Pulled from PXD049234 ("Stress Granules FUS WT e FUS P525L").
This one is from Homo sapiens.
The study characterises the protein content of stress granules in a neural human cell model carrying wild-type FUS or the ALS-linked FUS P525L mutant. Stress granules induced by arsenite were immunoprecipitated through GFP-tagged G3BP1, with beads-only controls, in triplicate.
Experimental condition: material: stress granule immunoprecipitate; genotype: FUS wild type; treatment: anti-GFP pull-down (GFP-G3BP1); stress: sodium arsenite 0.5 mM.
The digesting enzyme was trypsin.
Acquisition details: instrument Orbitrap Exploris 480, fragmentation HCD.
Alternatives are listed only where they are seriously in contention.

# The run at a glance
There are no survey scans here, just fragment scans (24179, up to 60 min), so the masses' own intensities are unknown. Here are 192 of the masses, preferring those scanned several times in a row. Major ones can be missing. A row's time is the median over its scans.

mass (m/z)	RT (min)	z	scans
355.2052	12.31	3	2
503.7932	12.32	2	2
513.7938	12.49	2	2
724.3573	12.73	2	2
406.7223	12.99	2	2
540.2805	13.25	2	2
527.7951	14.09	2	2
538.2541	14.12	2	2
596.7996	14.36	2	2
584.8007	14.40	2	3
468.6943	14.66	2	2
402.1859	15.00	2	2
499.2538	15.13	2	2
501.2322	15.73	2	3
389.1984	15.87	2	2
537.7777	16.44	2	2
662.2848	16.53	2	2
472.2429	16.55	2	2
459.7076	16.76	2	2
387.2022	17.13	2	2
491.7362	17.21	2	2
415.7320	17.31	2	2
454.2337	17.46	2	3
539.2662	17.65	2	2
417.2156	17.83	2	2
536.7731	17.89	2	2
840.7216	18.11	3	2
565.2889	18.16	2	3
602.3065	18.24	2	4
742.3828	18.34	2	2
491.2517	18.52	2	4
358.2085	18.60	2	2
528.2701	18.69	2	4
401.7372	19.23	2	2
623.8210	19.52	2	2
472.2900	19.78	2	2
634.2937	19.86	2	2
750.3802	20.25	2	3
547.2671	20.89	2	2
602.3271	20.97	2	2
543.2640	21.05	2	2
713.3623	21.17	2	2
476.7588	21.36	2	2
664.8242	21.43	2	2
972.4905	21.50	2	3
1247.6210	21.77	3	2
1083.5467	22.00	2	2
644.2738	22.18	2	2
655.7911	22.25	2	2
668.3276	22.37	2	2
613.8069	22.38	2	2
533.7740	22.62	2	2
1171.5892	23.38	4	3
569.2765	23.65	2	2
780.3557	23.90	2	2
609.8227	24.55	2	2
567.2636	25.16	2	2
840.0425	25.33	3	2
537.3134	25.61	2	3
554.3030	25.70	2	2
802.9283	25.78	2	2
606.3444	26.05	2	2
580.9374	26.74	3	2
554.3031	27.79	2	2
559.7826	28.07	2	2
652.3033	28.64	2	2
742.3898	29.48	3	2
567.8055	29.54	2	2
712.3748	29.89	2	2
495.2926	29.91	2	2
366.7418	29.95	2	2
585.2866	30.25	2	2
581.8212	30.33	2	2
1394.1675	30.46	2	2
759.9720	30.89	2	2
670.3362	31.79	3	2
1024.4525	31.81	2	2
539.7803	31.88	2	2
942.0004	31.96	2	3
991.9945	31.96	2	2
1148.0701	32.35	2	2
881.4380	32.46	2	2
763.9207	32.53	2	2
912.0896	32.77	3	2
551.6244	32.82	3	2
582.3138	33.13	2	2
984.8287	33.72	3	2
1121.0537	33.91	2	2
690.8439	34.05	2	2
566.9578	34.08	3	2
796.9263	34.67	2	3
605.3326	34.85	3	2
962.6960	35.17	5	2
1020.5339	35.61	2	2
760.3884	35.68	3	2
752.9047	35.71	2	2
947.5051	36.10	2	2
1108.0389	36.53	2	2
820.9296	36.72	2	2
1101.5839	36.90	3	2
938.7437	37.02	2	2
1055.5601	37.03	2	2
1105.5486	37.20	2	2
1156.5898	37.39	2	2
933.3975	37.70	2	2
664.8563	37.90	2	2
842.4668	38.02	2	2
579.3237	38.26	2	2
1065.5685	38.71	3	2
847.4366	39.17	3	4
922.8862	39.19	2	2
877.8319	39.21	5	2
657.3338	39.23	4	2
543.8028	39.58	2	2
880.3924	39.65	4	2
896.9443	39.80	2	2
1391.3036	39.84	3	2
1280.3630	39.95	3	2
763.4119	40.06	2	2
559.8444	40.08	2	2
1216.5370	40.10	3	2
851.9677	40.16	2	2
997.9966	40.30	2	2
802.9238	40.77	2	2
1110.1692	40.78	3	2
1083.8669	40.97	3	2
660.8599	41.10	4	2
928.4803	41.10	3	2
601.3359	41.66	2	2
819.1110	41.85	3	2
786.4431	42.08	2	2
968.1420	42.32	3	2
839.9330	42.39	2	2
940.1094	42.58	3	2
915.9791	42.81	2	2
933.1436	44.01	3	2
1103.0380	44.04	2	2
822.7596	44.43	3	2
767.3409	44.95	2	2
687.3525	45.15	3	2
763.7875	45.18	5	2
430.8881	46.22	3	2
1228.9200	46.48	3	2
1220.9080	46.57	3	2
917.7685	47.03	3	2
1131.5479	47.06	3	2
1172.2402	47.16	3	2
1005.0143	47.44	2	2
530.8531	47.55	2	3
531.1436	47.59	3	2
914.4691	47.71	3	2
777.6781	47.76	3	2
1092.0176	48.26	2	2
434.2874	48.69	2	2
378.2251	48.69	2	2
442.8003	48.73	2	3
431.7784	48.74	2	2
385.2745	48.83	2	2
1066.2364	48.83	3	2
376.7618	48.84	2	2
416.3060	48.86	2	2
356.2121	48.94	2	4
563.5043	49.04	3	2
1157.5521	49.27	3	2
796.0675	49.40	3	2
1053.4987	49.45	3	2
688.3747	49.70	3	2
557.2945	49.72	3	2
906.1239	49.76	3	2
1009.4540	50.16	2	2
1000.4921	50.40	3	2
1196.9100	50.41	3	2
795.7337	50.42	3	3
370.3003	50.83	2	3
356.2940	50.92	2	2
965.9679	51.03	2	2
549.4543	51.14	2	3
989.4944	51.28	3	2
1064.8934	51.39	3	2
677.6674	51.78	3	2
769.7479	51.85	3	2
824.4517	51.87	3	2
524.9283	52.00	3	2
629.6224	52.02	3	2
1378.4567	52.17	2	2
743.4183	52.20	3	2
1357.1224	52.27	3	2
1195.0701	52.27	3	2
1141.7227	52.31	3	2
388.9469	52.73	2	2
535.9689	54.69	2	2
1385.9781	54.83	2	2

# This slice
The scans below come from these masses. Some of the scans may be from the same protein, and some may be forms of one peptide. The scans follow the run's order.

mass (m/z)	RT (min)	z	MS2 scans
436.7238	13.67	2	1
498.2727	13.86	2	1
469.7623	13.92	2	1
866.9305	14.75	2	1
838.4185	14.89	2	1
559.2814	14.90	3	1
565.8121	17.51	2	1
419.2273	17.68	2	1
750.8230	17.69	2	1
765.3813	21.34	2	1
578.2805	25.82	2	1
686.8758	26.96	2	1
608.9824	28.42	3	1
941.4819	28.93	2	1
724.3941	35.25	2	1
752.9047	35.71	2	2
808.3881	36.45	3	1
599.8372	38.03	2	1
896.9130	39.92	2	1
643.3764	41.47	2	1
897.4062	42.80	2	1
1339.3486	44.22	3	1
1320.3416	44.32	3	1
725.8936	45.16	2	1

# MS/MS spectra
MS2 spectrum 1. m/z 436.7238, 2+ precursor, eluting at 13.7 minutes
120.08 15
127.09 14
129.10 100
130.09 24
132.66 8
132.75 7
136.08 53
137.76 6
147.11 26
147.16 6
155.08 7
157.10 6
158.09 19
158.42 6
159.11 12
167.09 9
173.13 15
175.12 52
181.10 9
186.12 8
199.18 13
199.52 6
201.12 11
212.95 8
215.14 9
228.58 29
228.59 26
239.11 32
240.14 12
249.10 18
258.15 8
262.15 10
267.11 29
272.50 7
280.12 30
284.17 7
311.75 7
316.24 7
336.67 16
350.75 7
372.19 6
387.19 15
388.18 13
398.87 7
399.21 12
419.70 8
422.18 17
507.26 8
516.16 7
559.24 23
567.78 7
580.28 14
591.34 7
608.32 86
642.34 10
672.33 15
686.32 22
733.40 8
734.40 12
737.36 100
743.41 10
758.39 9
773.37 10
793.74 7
Top candidate: VTLHC[Carbamidomethyl]SR (0.99)
Peak assignments:
y1: 175.12
y2: 262.15
y3: 422.18
y4: 559.24
y4(2+): 280.12
y5: 672.33
y5(2+): 336.67
y6: 773.37
y6(2+): 387.19
b2: 201.12
y1-NH3: 158.09
a2: 173.13

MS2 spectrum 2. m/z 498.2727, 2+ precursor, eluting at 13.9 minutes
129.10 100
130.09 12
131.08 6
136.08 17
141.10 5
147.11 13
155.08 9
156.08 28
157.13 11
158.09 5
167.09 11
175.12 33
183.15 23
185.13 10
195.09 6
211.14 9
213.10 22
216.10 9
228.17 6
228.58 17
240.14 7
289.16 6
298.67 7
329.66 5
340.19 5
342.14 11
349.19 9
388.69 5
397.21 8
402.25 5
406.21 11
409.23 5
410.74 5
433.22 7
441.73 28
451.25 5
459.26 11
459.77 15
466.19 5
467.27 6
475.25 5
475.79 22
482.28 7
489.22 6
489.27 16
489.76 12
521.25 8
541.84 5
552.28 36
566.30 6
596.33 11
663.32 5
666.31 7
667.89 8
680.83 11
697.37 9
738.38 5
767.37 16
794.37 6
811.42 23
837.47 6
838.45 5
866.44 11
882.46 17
Top candidate: IANTH[Carbamidomethyl]LNR (0.75)
Peak assignments:
y1: 175.12
y2: 289.16
y3: 402.25
y4: 596.33
y4(2+): 298.67
y5: 697.37
y5(2+): 349.19
y6: 811.42
y6(2+): 406.21
y7: 882.46
y7(2+): 441.73
b2: 185.13
y1-NH3: 158.09
y5-H2O(2+): 340.19
y6-H2O(2+): 397.21
y7-NH3(2+): 433.22
a2: 157.13
p-H2O(2+): 489.27
p-NH3(2+): 489.76

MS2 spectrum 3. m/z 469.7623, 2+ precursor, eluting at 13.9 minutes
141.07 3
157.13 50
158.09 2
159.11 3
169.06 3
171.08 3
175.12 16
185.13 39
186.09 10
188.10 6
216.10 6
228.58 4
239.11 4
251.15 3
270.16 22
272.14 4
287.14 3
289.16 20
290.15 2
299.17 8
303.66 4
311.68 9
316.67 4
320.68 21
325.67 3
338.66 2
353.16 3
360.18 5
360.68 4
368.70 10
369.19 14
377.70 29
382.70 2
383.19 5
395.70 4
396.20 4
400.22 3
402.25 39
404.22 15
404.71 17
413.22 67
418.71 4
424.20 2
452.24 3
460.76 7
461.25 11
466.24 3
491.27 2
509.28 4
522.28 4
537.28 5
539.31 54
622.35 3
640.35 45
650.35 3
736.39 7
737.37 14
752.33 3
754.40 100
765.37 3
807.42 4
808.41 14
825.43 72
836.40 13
Top candidate: IANTHLNR (0.99)
Peak assignments:
y1: 175.12
y2: 289.16
y3: 402.25
y4: 539.31
y4(2+): 270.16
y5: 640.35
y5(2+): 320.68
y6: 754.40
y6(2+): 377.70
y7: 825.43
y7(2+): 413.22
b2: 185.13
b3: 299.17
b4: 400.22
b5: 537.28
y1-NH3: 158.09
y2-NH3: 272.14
y4-NH3: 522.28
y5-H2O: 622.35
y5-H2O(2+): 311.68
y6-H2O: 736.39
y6-NH3: 737.37
y6-H2O(2+): 368.70
y6-NH3(2+): 369.19
y7-H2O: 807.42
y7-NH3: 808.41
y7-H2O(2+): 404.22
y7-NH3(2+): 404.71
a2: 157.13
a5: 509.28
p-H2O(2+): 460.76
p-NH3(2+): 461.25
int(AN): 186.09
int(NT-CO): 188.10
int(NT): 216.10
int(TH): 239.11
int(HL): 251.15
int(ANT): 287.14
int(NTH): 353.16
int(ANTH): 424.20
int(NTHL): 466.24

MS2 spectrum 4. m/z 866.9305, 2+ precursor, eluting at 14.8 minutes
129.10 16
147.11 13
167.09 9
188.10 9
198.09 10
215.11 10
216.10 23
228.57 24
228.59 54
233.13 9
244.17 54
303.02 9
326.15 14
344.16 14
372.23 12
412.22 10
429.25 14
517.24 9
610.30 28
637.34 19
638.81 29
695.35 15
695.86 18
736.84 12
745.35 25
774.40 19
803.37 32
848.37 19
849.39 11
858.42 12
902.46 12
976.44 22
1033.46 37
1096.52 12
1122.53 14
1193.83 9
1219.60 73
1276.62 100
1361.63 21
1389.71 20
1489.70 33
Top candidate: AGSQLGPGYQHH[Carbamidomethyl]AQPK (0.70)
Peak assignments:
y1: 147.11
y2: 244.17
y3: 372.23
y5: 637.34
y6: 774.40
y7: 902.46
y10: 1219.60
y10(2+): 610.30
y11: 1276.62
y11(2+): 638.81
y12: 1389.71
y12(2+): 695.35
b3: 216.10
b4: 344.16
b11: 1096.52
b13: 1361.63
b14: 1489.70
b14(2+): 745.35
y1-H2O: 129.10
b3-H2O: 198.09
b4-H2O: 326.15
b14-NH3(2+): 736.84
a3: 188.10
p-NH3(2+): 858.42
y12(2+) M+1: 695.86

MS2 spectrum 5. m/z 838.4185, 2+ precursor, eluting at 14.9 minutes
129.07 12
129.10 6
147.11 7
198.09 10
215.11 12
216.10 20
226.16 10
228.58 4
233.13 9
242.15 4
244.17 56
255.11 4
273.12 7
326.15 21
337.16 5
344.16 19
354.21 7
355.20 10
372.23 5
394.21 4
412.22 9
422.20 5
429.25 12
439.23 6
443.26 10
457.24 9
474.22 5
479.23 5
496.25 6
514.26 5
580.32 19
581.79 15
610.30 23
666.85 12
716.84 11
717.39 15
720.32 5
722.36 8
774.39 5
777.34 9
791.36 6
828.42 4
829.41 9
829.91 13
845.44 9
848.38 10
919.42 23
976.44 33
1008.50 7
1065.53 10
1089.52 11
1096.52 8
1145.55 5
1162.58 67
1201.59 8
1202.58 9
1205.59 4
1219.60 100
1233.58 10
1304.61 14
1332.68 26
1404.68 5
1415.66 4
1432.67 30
Top candidate: AGSQLGPGYQHHAQPK (0.99)
Peak assignments:
y1: 147.11
y2: 244.17
y3: 372.23
y4: 443.26
y5: 580.32
y7: 845.44
y8: 1008.50
y9: 1065.53
y10: 1162.58
y10(2+): 581.79
y11: 1219.60
y11(2+): 610.30
y12: 1332.68
y12(2+): 666.85
y14(2+): 774.39
b2: 129.07
b3: 216.10
b4: 344.16
b5: 457.24
b6: 514.26
b11: 1096.52
b12: 1233.58
b13: 1304.61
b14: 1432.67
b14(2+): 716.84
y1-H2O: 129.10
y2-H2O: 226.16
y3-H2O: 354.21
y3-NH3: 355.20
y7-NH3: 828.42
y10-NH3: 1145.55
y11-NH3: 1202.58
y13-NH3(2+): 722.36
b3-H2O: 198.09
b4-H2O: 326.15
b5-H2O: 439.23
b6-H2O: 496.25
b14-NH3: 1415.66
a5: 429.25
a12: 1205.59
a14: 1404.68
p-H2O(2+): 829.41
p-NH3(2+): 829.91
int(QL): 242.15
int(GSQ-H2O): 255.11
int(GSQ): 273.12
int(HAQ): 337.16
int(QHHA): 474.22
int(PGYQHH): 720.32

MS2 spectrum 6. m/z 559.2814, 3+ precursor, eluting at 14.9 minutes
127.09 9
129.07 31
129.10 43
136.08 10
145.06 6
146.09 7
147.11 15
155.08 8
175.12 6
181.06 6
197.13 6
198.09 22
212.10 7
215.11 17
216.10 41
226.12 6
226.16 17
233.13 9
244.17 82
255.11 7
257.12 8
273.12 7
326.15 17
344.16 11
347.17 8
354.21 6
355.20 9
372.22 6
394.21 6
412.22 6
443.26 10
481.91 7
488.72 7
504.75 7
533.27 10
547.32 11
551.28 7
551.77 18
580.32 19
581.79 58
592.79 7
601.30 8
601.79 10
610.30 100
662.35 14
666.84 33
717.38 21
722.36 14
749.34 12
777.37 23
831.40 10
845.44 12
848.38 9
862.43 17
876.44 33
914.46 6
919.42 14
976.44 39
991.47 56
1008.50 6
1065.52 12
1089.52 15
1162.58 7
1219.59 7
Same neutral mass as scan 5, at another charge and at about the same time. Shared peaks include scan 5's y7, y8, y9, y10, y10(2+), y11, y11(2+) and y12(2+).
Top candidate: AGSQLGPGYQHHAQPK (0.99)
Peak assignments:
y1: 147.11
y2: 244.17
y3: 372.22
y4: 443.26
y5: 580.32
y6: 717.38
y7: 845.44
y8: 1008.50
y8(2+): 504.75
y9: 1065.52
y9(2+): 533.27
y10: 1162.58
y10(2+): 581.79
y11: 1219.59
y11(2+): 610.30
y12(2+): 666.84
b2: 129.07
b3: 216.10
b4: 344.16
b9: 831.40
y1-H2O: 129.10
y2-H2O: 226.16
y3-H2O: 354.21
y3-NH3: 355.20
y8-NH3: 991.47
y11-NH3(2+): 601.79
y13-NH3(2+): 722.36
b3-H2O: 198.09
b4-H2O: 326.15
int(GP-CO): 127.09
int(GS): 145.06
int(GP): 155.08
int(GPG): 212.10
int(QP): 226.12
int(GSQ-H2O): 255.11
int(GSQ): 273.12
immonium Y: 136.08

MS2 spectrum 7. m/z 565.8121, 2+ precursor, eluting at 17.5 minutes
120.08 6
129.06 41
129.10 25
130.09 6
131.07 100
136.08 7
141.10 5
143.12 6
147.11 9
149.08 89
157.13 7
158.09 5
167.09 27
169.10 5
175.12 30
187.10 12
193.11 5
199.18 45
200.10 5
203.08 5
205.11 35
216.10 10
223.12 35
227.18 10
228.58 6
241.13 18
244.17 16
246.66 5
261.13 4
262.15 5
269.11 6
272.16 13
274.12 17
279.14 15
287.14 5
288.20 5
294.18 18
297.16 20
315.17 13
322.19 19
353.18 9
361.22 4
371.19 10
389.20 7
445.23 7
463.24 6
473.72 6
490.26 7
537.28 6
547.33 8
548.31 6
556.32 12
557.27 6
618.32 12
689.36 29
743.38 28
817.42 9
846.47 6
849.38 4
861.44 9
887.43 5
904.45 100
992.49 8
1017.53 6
Top candidate: LISQAQEVSR (0.99)
Peak assignments:
y1: 175.12
y2: 262.15
y3: 361.22
y4: 490.26
y5: 618.32
y6: 689.36
y7: 817.42
y8: 904.45
y9: 1017.53
b2: 227.18
y1-NH3: 158.09
y8-NH3: 887.43
a2: 199.18
int(SQA): 287.14

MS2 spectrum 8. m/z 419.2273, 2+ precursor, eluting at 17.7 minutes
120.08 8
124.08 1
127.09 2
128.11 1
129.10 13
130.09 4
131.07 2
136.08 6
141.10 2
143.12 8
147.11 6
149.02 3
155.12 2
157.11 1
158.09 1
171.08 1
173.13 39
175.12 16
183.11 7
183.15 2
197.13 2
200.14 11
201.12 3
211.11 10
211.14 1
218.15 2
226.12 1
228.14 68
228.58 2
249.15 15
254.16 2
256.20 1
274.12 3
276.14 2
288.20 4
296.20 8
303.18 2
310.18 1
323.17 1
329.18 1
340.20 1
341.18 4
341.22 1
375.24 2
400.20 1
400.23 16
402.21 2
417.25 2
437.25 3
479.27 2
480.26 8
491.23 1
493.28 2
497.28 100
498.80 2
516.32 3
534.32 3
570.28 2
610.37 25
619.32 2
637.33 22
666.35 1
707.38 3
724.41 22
Top candidate: SIGSFQAK (0.65)
Peak assignments:
y1: 147.11
y2: 218.15
y4: 493.28
y6: 637.33
b2: 201.12
y1-H2O: 129.10
y1-NH3: 130.09
y2-H2O: 200.14
y3-NH3: 329.18
y6-H2O: 619.32
b2-H2O: 183.11
a2: 173.13
immonium F: 120.08

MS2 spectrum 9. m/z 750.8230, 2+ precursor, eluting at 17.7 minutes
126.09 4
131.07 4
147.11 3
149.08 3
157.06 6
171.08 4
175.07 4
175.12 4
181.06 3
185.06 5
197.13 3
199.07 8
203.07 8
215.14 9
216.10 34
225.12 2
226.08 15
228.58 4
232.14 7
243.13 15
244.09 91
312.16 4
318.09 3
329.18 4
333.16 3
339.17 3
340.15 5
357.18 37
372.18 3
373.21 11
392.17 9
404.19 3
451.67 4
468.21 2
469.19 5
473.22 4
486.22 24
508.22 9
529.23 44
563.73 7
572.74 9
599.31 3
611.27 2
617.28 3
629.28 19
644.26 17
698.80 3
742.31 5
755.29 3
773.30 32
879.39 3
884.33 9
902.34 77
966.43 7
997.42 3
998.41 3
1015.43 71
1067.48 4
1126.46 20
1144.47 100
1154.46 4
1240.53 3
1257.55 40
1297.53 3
Top candidate: NEIEIEEDHC[Carbamidomethyl]GR (0.99)
Peak assignments:
y1: 175.12
y2: 232.14
y3: 392.17
y4: 529.23
y5: 644.26
y6: 773.30
y7: 902.34
y7(2+): 451.67
y8: 1015.43
y8(2+): 508.22
y9: 1144.47
y9(2+): 572.74
y10: 1257.55
y10(2+): 629.28
b2: 244.09
b3: 357.18
b4: 486.22
b5: 599.31
y6-H2O: 755.29
y7-H2O: 884.33
y8-H2O: 997.42
y8-NH3: 998.41
y9-H2O: 1126.46
y9-H2O(2+): 563.73
y10-NH3: 1240.53
b2-H2O: 226.08
b3-H2O: 339.17
b3-NH3: 340.15
b4-H2O: 468.21
b4-NH3: 469.19
a2: 216.10
a3: 329.18
p-NH3(2+): 742.31
int(EI-CO): 215.14
int(EI-H2O): 225.12
int(EI): 243.13
int(EIE): 372.18

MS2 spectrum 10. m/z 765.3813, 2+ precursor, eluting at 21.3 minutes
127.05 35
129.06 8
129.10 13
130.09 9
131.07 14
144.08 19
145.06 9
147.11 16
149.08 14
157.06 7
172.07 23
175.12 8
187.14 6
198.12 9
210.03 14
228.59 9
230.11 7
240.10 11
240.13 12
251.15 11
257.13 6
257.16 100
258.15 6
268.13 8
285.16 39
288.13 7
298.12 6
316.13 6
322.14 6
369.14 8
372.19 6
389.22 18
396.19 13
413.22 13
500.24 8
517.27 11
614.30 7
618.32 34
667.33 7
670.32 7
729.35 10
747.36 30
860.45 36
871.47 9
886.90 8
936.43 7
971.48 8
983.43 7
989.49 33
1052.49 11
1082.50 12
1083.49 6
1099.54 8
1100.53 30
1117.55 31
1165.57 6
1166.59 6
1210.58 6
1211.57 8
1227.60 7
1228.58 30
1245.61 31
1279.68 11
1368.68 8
Top candidate: [Carbamidomethyl]-NLQQELETQNQK (0.85)
Peak assignments:
y1: 147.11
y3: 389.22
y4: 517.27
y5: 618.32
y6: 747.36
y7: 860.45
y8: 989.49
y9: 1117.55
y10: 1245.61
b1: 172.07
b2: 285.16
b3: 413.22
b5: 670.32
y1-H2O: 129.10
y1-NH3: 130.09
y2-NH3: 258.15
y3-NH3: 372.19
y4-NH3: 500.24
y6-H2O: 729.35
y8-H2O: 971.48
y9-H2O: 1099.54
y9-NH3: 1100.53
y10-H2O: 1227.60
y10-NH3: 1228.58
y10-H2O(2+): 614.30
b2-NH3: 268.13
b3-NH3: 396.19
a1: 144.08
a2: 257.16
int(TQ): 230.11
int(QQ): 257.13

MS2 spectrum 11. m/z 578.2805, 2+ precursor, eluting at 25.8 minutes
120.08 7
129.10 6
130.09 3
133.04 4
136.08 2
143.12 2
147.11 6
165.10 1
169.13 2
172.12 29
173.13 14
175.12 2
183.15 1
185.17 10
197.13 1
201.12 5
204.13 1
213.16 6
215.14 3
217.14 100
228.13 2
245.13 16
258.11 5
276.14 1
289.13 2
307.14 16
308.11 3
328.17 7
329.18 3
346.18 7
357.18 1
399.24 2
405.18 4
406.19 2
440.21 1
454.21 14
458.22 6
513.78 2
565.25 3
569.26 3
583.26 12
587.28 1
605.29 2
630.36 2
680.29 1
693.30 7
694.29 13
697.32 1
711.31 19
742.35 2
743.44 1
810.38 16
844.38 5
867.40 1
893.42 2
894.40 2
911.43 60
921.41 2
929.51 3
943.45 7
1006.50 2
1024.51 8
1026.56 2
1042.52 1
Top candidate: MITVQEFC[Carbamidomethyl]K (0.99)
Peak assignments:
y1: 147.11
y2: 307.14
y3: 454.21
y4: 583.26
y5: 711.31
y6: 810.38
y7: 911.43
y8: 1024.51
b2: 245.13
b3: 346.18
y1-H2O: 129.10
y1-NH3: 130.09
y2-H2O: 289.13
y5-H2O: 693.30
y5-NH3: 694.29
y7-H2O: 893.42
y7-NH3: 894.40
y8-H2O: 1006.50
b3-H2O: 328.17
a2: 217.14
int(TV-CO): 173.13
int(IT-H2O): 197.13
int(TV): 201.12
int(IT): 215.14
int(VQ): 228.13
int(QE): 258.11
int(FC[Carbamidomethyl]): 308.11
int(TVQ): 329.18
int(VQE): 357.18
int(QEF): 405.18
int(TVQE): 458.22
immonium F: 120.08
immonium C(cam): 133.04

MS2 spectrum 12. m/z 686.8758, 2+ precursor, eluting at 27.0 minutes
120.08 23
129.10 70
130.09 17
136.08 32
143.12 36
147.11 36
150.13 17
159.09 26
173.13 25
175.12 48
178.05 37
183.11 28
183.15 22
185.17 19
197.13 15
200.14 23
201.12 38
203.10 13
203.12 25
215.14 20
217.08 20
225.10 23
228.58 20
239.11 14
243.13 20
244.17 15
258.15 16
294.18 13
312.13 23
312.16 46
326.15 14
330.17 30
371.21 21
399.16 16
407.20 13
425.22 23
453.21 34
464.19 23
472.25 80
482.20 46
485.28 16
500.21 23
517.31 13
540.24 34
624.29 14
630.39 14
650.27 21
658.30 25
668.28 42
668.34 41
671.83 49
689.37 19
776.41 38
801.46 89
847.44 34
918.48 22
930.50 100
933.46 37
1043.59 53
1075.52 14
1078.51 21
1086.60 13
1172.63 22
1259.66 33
Top candidate: ISELEGNLQTLR (0.99)
Peak assignments:
y1: 175.12
y4: 517.31
y5: 630.39
y7: 801.46
y8: 930.50
y9: 1043.59
y10: 1172.63
y11: 1259.66
b2: 201.12
b3: 330.17
b2-H2O: 183.11
b3-H2O: 312.16
a2: 173.13

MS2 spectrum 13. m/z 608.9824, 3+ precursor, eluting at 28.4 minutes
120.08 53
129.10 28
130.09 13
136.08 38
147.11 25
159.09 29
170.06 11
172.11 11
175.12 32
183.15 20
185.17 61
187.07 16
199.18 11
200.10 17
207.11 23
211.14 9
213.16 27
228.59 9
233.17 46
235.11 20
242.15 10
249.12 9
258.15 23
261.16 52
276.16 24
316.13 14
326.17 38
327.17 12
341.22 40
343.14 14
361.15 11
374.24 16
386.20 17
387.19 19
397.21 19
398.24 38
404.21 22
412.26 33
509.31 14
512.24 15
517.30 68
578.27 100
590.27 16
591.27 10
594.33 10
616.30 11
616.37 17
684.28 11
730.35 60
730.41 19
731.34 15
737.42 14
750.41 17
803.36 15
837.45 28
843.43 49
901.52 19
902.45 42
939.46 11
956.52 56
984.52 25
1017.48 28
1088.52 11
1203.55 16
Top candidate: LVQAPLDADGDNVLQEK (0.99)
Peak assignments:
y1: 147.11
y2: 276.16
y3: 404.21
y4: 517.30
y5: 616.37
y6: 730.41
y9: 1017.48
y10: 1088.52
y11: 1203.55
b2: 213.16
b3: 341.22
b4: 412.26
b5: 509.31
b7: 737.42
y1-H2O: 129.10
y1-NH3: 130.09
y2-H2O: 258.15
y3-H2O: 386.20
y3-NH3: 387.19
a2: 185.17
int(PLD): 326.17
int(APLD): 397.21
int(PLDAD): 512.24
Probably mixed in: YAFSGVAFTGAK, charge 2, m/z 609.81; its peaks: b2 235.11, y6 594.33, y8 750.41, y9 837.45, y10 984.52

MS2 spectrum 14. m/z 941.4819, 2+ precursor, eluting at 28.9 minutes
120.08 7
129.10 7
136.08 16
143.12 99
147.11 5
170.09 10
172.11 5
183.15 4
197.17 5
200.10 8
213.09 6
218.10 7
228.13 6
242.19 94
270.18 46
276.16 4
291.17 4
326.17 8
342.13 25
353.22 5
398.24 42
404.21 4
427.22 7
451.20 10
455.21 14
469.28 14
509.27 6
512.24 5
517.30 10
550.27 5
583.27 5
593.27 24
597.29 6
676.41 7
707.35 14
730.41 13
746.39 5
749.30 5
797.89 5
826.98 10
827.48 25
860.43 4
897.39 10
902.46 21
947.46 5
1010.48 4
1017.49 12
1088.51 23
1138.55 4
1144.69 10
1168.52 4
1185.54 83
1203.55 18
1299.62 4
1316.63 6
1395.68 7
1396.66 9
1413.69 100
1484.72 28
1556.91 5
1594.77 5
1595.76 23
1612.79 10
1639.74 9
Against scan 13, the neutral mass is about 57.02 Da heavier. Recurring here: that scan's y1, y2, y3, y4, y6, y9, y10 and y11. Moved by the same mass: scan 13's b2 to 270.18, b3 to 398.24, b4 to 469.28.
Top candidate: [Carbamidomethyl]-LVQAPLDADGDNVLQEK (0.65)
Peak assignments:
y1: 147.11
y2: 276.16
y3: 404.21
y4: 517.30
y6: 730.41
y8: 902.46
y9: 1017.49
y10: 1088.51
y11: 1203.55
y12: 1316.63
y13: 1413.69
y13(2+): 707.35
y14: 1484.72
y15: 1612.79
b2: 270.18
b3: 398.24
b4: 469.28
y1-H2O: 129.10
y11-H2O: 1185.54
y11-H2O(2+): 593.27
y13-H2O: 1395.68
y13-NH3: 1396.66
y15-H2O: 1594.77
y15-NH3: 1595.76
y15-H2O(2+): 797.89
a1: 143.12
a2: 242.19
int(QA-CO): 172.11
int(QA): 200.10
int(VQ): 228.13
int(PLD): 326.17
int(PLDAD): 512.24

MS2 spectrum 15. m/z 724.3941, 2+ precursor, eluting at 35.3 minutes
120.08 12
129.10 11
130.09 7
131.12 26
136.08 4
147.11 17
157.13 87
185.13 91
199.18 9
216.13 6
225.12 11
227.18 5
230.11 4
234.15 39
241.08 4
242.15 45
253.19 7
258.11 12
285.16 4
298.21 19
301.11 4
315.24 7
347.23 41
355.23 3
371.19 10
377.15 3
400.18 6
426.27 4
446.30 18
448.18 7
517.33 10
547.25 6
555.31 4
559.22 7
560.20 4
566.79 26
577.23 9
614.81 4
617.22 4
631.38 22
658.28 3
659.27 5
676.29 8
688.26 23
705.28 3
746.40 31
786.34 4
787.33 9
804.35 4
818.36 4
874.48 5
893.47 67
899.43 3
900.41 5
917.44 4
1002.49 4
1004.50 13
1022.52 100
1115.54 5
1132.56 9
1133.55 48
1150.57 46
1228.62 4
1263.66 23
Top candidate: ALLQEFDNAVLSK (0.99)
Peak assignments:
y1: 147.11
y2: 234.15
y3: 347.23
y4: 446.30
y5: 517.33
y6: 631.38
y7: 746.40
y8: 893.47
y9: 1022.52
y10: 1150.57
y11: 1263.66
b2: 185.13
b3: 298.21
b4: 426.27
b5: 555.31
b9: 1002.49
y1-H2O: 129.10
y1-NH3: 130.09
y2-H2O: 216.13
y9-H2O: 1004.50
y10-H2O: 1132.56
y10-NH3: 1133.55
y10-H2O(2+): 566.79
a2: 157.13
int(LL-CO): 199.18
int(LL): 227.18
int(QE-CO): 230.11
int(LQ): 242.15
int(QE): 258.11
int(NAV): 285.16
int(DNA): 301.11
int(LLQ): 355.23
int(LQE): 371.19
int(FDN): 377.15
int(DNAV): 400.18
int(FDNA): 448.18
immonium F: 120.08

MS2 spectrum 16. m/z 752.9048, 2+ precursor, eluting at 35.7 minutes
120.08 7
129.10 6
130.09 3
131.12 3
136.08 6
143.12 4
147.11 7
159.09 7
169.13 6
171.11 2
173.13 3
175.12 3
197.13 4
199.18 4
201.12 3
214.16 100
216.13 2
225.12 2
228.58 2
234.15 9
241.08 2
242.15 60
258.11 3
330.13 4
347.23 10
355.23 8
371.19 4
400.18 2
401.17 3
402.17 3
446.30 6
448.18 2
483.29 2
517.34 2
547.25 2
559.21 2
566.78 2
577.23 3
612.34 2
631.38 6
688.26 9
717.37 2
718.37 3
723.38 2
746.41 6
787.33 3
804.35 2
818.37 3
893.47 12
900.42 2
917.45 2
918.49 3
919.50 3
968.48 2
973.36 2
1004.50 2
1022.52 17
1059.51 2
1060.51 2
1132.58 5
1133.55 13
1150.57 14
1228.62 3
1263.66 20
Compared with scan 15, this peptide measures about 57.02 Da heavier. Shared peaks include scan 15's y4, y5, y6, y7, y8, y9, y10 and y11. Shifted by that mass: scan 15's b2 to 242.15, b3 to 355.23, b4 to 483.29, b5 to 612.34, b9 to 1059.51.
Top candidate: [Carbamidomethyl]-ALLQEFDNAVLSK (0.65)
Peak assignments:
y1: 147.11
y2: 234.15
y3: 347.23
y4: 446.30
y5: 517.34
y6: 631.38
y7: 746.41
y8: 893.47
y9: 1022.52
y10: 1150.57
y11: 1263.66
b2: 242.15
b3: 355.23
b4: 483.29
b5: 612.34
b9: 1059.51
y1-H2O: 129.10
y1-NH3: 130.09
y2-H2O: 216.13
y9-H2O: 1004.50
y10-NH3: 1133.55
y10-H2O(2+): 566.78
a2: 214.16
int(AV-CO): 143.12
int(AV): 171.11
int(LS-CO): 173.13
int(LS): 201.12
int(QE): 258.11
int(LQE): 371.19
int(DNAV): 400.18
int(FDNA): 448.18
immonium F: 120.08
b9 M+1: 1060.51

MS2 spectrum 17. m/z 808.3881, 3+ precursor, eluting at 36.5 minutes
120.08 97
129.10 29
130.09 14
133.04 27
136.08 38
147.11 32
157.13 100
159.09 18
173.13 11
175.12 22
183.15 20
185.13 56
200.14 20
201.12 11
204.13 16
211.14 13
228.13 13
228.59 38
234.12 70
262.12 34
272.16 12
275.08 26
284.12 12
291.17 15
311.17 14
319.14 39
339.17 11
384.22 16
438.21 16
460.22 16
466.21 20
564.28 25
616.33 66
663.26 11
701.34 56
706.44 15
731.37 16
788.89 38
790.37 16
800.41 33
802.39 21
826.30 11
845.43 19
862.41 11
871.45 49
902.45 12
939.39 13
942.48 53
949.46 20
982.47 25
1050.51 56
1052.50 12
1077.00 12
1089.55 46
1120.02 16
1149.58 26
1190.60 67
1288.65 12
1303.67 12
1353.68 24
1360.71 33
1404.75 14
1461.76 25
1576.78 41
Top candidate: ALSGMC[Carbamidomethyl]NIDTGLTFAAVHC[Carbamidomethyl]LSGK (0.99)
Peak assignments:
y1: 147.11
y2: 204.13
y3: 291.17
y5: 564.28
y6: 701.34
y7: 800.41
y8: 871.45
y9: 942.48
y10: 1089.55
y11: 1190.60
y12: 1303.67
y13: 1360.71
y14: 1461.76
y15: 1576.78
y15(2+): 788.89
y16(2+): 845.43
y17(2+): 902.45
y18(2+): 982.47
y21(2+): 1120.02
b2: 185.13
b3: 272.16
b5: 460.22
y1-H2O: 129.10
y1-NH3: 130.09
b4-H2O: 311.17
a2: 157.13
int(LS-CO): 173.13
int(NI-CO): 200.14
int(LS): 201.12
int(NI): 228.13
int(C[Carbamidomethyl]N): 275.08
immonium F: 120.08
immonium C(cam): 133.04

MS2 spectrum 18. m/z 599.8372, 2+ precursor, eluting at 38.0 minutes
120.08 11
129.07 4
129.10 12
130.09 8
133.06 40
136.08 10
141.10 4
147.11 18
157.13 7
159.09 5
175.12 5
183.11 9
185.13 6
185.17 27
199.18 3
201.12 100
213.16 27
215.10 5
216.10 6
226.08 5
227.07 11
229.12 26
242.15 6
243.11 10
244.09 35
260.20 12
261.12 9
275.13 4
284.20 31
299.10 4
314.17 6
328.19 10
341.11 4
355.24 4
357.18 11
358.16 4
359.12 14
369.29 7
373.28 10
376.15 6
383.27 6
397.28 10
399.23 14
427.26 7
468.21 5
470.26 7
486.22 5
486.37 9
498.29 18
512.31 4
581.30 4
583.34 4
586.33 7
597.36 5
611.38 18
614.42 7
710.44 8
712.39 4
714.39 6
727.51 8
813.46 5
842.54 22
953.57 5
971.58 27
Top candidate: LVAIVDVIDQN (0.99)
Peak assignments:
y1: 133.06
y2: 261.12
y3: 376.15
b2: 213.16
b3: 284.20
b4: 397.28
b6: 611.38
b7: 710.44
y2-H2O: 243.11
y2-NH3: 244.09
y3-NH3: 359.12
a2: 185.17
a4: 369.29
int(VDV): 314.17
int(IVD): 328.19
int(IDQ): 357.18
int(VAIV): 383.27
int(AIVD): 399.23
int(IVDV): 427.26

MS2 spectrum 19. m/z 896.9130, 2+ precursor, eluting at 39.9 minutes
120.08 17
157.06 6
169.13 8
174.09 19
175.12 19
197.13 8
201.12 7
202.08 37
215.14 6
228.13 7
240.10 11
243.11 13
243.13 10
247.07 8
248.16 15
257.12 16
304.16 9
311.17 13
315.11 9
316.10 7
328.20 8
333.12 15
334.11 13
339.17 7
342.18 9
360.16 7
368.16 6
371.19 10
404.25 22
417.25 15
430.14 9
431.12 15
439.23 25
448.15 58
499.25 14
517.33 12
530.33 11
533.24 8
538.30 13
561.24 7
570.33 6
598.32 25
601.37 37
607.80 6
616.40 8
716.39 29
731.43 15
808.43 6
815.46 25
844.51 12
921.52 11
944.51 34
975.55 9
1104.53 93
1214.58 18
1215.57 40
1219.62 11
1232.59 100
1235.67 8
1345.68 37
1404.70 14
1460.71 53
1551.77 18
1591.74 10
Top candidate: NSMDIQC[Carbamidomethyl]EVDALLER (0.99)
Peak assignments:
y1: 175.12
y2: 304.16
y3: 417.25
y4: 530.33
y5: 601.37
y6: 716.39
y7: 815.46
y8: 944.51
y9: 1104.53
y10: 1232.59
y11: 1345.68
y12: 1460.71
y13: 1591.74
b2: 202.08
b3: 333.12
b4: 448.15
b5: 561.24
y10-H2O: 1214.58
y10-NH3: 1215.57
y10-H2O(2+): 607.80
b3-H2O: 315.11
b3-NH3: 316.10
b4-H2O: 430.14
b4-NH3: 431.12
a2: 174.09
a5: 533.24
int(LE-CO): 215.14
int(LE): 243.13
int(MD): 247.07
int(SMD): 334.11
int(MDI): 360.16

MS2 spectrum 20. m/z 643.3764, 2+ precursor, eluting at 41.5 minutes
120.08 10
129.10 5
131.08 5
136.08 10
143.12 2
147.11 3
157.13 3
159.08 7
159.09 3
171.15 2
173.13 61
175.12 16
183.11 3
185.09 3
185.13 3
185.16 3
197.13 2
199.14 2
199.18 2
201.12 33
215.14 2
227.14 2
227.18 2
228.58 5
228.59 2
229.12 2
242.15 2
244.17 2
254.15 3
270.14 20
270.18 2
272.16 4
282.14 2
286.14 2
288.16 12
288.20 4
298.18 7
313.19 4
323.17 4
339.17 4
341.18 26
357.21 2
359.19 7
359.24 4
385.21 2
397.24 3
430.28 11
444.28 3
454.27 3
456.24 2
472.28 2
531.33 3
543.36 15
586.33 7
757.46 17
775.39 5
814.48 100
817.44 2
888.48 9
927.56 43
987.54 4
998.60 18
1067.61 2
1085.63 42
Top candidate: SLSALGDVIAALR (0.99)
Peak assignments:
y1: 175.12
y2: 288.20
y3: 359.24
y4: 430.28
y5: 543.36
y7: 757.46
y8: 814.48
y9: 927.56
y10: 998.60
y11: 1085.63
b2: 201.12
b3: 288.16
b4: 359.19
b5: 472.28
y11-H2O: 1067.61
b2-H2O: 183.11
b3-H2O: 270.14
b4-H2O: 341.18
b5-H2O: 454.27
a2: 173.13
a5: 444.28
int(SA-CO): 131.08
int(AL-CO): 157.13
int(SA): 159.08
int(AL): 185.13
int(ALG): 242.15
int(LSA-H2O): 254.15
int(LSA): 272.16
int(LGD): 286.14
int(LGDV): 385.21

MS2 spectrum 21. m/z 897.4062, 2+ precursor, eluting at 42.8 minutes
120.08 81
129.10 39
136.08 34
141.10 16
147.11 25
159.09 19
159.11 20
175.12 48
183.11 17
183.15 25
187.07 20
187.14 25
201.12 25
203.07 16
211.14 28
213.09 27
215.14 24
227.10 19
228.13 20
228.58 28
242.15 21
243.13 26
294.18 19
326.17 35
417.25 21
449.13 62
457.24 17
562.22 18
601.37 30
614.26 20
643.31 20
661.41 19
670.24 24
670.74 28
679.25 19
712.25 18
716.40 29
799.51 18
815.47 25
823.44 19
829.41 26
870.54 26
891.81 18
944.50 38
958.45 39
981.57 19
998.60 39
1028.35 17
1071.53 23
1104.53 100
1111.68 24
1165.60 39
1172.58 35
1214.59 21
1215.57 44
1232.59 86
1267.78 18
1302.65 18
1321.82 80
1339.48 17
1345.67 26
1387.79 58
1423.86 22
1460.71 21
Relative to scan 19, this peptide measures about 0.99 Da heavier. Shared peaks include that scan's y5, y6, y7, y8, y9, y10, y11 and y12. Shifted by that mass: that scan's b2 to 203.07, b4 to 449.13, b5 to 562.22.
Top candidate: N[Deamidated]SMDIQC[Carbamidomethyl]EVDALLER (0.95)
Peak assignments:
y1: 175.12
y3: 417.25
y5: 601.37
y6: 716.40
y7: 815.47
y8: 944.50
y9: 1104.53
y10: 1232.59
y11: 1345.67
y12: 1460.71
b2: 203.07
b4: 449.13
b5: 562.22
y10-H2O: 1214.59
y10-NH3: 1215.57

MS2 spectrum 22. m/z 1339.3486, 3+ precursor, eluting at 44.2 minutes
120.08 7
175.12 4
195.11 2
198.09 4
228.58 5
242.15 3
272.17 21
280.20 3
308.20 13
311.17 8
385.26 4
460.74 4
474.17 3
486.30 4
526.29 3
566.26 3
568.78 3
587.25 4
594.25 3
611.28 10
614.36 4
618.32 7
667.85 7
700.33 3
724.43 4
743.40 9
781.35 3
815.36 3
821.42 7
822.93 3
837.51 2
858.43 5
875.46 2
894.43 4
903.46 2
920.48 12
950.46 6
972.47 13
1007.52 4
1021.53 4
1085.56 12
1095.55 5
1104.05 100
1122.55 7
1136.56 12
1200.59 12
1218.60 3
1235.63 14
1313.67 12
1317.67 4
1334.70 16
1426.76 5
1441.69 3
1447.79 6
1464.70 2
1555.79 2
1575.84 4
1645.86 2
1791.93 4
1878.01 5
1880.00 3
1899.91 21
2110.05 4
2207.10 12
Top candidate: GPVGNE[Carbamidomethyl]PLVTDVVLQSFPPLPSC[Carbamidomethyl]EILDINDEQTLPR (0.20) / [Carbamidomethyl]-GPVGNEPLVTDVVLQSFPPLPSC[Carbamidomethyl]EILDINDEQTLPR (0.15)
Peak assignments, taking the likeliest candidate:
y1: 175.12
y2: 272.17
y3: 385.26
y4: 486.30
y5: 614.36
y6: 743.40
y7: 858.43
y8: 972.47
y9: 1085.56
y10: 1200.59
y11: 1313.67
y12: 1426.76
y13: 1555.79
y16: 1899.91
y16(2+): 950.46
y18: 2110.05
y19: 2207.10
y19(2+): 1104.05
b4: 311.17
b6: 611.28
b8: 821.42
b9: 920.48
b10: 1021.53
b11: 1136.56
b12: 1235.63
b13: 1334.70
b14: 1447.79
b15: 1575.84
y19-NH3(2+): 1095.55
b6-NH3: 594.25
b9-NH3: 903.46
b12-NH3: 1218.60
b13-NH3: 1317.67
b16-NH3: 1645.86
b17-H2O: 1791.93
int(PP): 195.11
int(LQ): 242.15
int(PPL): 308.20
int(PSC[Carbamidomethyl]E): 474.17
int(PLVTD): 526.29
int(PSC[Carbamidomethyl]EI): 587.25
int(PSC[Carbamidomethyl]EIL): 700.33
immonium F: 120.08

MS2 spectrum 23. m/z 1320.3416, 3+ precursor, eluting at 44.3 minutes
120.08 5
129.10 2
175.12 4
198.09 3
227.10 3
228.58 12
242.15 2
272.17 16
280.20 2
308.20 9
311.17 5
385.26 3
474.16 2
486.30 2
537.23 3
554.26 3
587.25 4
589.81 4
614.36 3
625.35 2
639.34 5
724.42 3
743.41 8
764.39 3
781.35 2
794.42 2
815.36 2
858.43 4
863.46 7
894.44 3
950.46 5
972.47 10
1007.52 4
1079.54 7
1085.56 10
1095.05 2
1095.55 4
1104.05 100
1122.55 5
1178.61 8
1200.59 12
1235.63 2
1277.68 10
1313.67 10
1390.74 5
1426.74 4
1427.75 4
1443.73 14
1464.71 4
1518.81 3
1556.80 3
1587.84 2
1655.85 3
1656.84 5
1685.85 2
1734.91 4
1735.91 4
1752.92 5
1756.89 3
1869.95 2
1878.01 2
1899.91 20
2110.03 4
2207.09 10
Top candidate: GPVGNEPLVTDVVLQSFPPLPSC[Carbamidomethyl]EILDINDEQTLPR (0.99)
Peak assignments:
y1: 175.12
y2: 272.17
y3: 385.26
y4: 486.30
y5: 614.36
y6: 743.41
y7: 858.43
y8: 972.47
y9: 1085.56
y10: 1200.59
y11: 1313.67
y12: 1426.74
y16: 1899.91
y16(2+): 950.46
y18: 2110.03
y19: 2207.09
y19(2+): 1104.05
b4: 311.17
b6: 554.26
b8: 764.39
b9: 863.46
b11: 1079.54
b12: 1178.61
b13: 1277.68
b15: 1518.81
b17: 1752.92
y19-H2O(2+): 1095.05
y19-NH3(2+): 1095.55
b6-NH3: 537.23
b16-H2O: 1587.84
b17-H2O: 1734.91
int(EP): 227.10
int(LQ): 242.15
int(PPL): 308.20
int(PSC[Carbamidomethyl]E): 474.16
int(PSC[Carbamidomethyl]EI): 587.25
int(PLVTDV): 625.35
immonium F: 120.08
y12 M+1: 1427.75
b17-H2O M+1: 1735.91

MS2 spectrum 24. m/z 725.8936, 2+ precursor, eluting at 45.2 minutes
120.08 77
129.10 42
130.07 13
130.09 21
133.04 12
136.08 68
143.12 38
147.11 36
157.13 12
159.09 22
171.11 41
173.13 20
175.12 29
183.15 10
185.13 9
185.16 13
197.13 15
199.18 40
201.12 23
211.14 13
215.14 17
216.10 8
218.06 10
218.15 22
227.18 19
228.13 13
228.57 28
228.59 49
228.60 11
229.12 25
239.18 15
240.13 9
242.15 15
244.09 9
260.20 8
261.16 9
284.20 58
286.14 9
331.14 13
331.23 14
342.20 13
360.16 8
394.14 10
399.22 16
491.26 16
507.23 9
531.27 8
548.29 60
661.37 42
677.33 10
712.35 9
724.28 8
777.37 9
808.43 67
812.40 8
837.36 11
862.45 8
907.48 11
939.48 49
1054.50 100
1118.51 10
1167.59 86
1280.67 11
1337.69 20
Top candidate: LGILDMFLGC[Carbamidomethyl]IAK (0.99)
Peak assignments:
y1: 147.11
y2: 218.15
y3: 331.23
y4: 491.26
y5: 548.29
y6: 661.37
y7: 808.43
y8: 939.48
y9: 1054.50
y10: 1167.59
y11: 1280.67
y12: 1337.69
b2: 171.11
b3: 284.20
y1-H2O: 129.10
y1-NH3: 130.09
y2-NH3: 201.12
a2: 143.12
int(IA-CO): 157.13
int(IA): 185.13
int(IL-CO): 199.18
int(GC[Carbamidomethyl]): 218.06
int(IL): 227.18
int(LD): 229.12
int(FL): 261.16
int(LGC[Carbamidomethyl]): 331.14
int(ILD): 342.20
int(LDM): 360.16
int(DMF): 394.14
int(GILD): 399.22
int(LDMF): 507.23
immonium F: 120.08
immonium C(cam): 133.04

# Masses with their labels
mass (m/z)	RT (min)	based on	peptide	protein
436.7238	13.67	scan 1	VTLHC[Carbamidomethyl]SR	POP1
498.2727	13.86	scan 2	IANTH[Carbamidomethyl]LNR (uncertain)	KIF23, if the peptide is right
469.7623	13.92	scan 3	IANTHLNR	KIF23
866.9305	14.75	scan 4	AGSQLGPGYQHH[Carbamidomethyl]AQPK (uncertain)	KIF23, if the peptide is right
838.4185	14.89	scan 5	AGSQLGPGYQHHAQPK	KIF23
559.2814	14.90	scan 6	AGSQLGPGYQHHAQPK	KIF23
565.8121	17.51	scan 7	LISQAQEVSR	KIFC3
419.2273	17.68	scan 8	SIGSFQAK (uncertain)	KIF23, if the peptide is right
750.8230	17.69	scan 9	NEIEIEEDHC[Carbamidomethyl]GR	KIF23
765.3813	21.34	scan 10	[Carbamidomethyl]-NLQQELETQNQK	KIF23
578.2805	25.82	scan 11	MITVQEFC[Carbamidomethyl]K	KIF23
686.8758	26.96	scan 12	ISELEGNLQTLR	PPP1R9B
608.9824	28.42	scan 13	LVQAPLDADGDNVLQEK	KIF23
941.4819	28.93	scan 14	[Carbamidomethyl]-LVQAPLDADGDNVLQEK (uncertain)	KIF23, if the peptide is right
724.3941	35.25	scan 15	ALLQEFDNAVLSK	KIF23
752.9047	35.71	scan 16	[Carbamidomethyl]-ALLQEFDNAVLSK (uncertain)	KIF23, if the peptide is right
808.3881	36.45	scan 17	ALSGMC[Carbamidomethyl]NIDTGLTFAAVHC[Carbamidomethyl]LSGK	POP1
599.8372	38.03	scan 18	LVAIVDVIDQN	RPL14
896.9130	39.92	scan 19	NSMDIQC[Carbamidomethyl]EVDALLER	KIF23
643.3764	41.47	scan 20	SLSALGDVIAALR	KIFC3
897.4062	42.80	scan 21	N[Deamidated]SMDIQC[Carbamidomethyl]EVDALLER	KIF23
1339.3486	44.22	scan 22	GPVGNE[Carbamidomethyl]PLVTDVVLQSFPPLPSC[Carbamidomethyl]EILDINDEQTLPR (only a guess)	KIF23, if the peptide is right
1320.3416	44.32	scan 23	GPVGNEPLVTDVVLQSFPPLPSC[Carbamidomethyl]EILDINDEQTLPR	KIF23
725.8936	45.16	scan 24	LGILDMFLGC[Carbamidomethyl]IAK	MYCBP2

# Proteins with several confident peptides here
- Scans 1 and 17: 2 peptides of Ribonucleases P/MRP protein subunit POP1 (POP1, Q99575). These scans cover residues 265-287 and 955-961 of its 1024 residues.
- Scans 3, 5, 6, 9, 10, 11, 13, 15, 19, 21 and 23: 9 peptides of Kinesin-like protein KIF23 (KIF23, Q02241). These scans cover residues 159-173, 198-206, 289-296, 309-325, 461-496, 524-536, 588-599, 782-793 and 941-956 of its 960 residues. Scans 2, 4, 8, 14, 16 and 22 may belong here too.
- Scans 7 and 20: 2 peptides of Kinesin-like protein KIFC3 (KIFC3, Q9BVG8). These scans cover residues 113-122 and 700-712 of its 833 residues.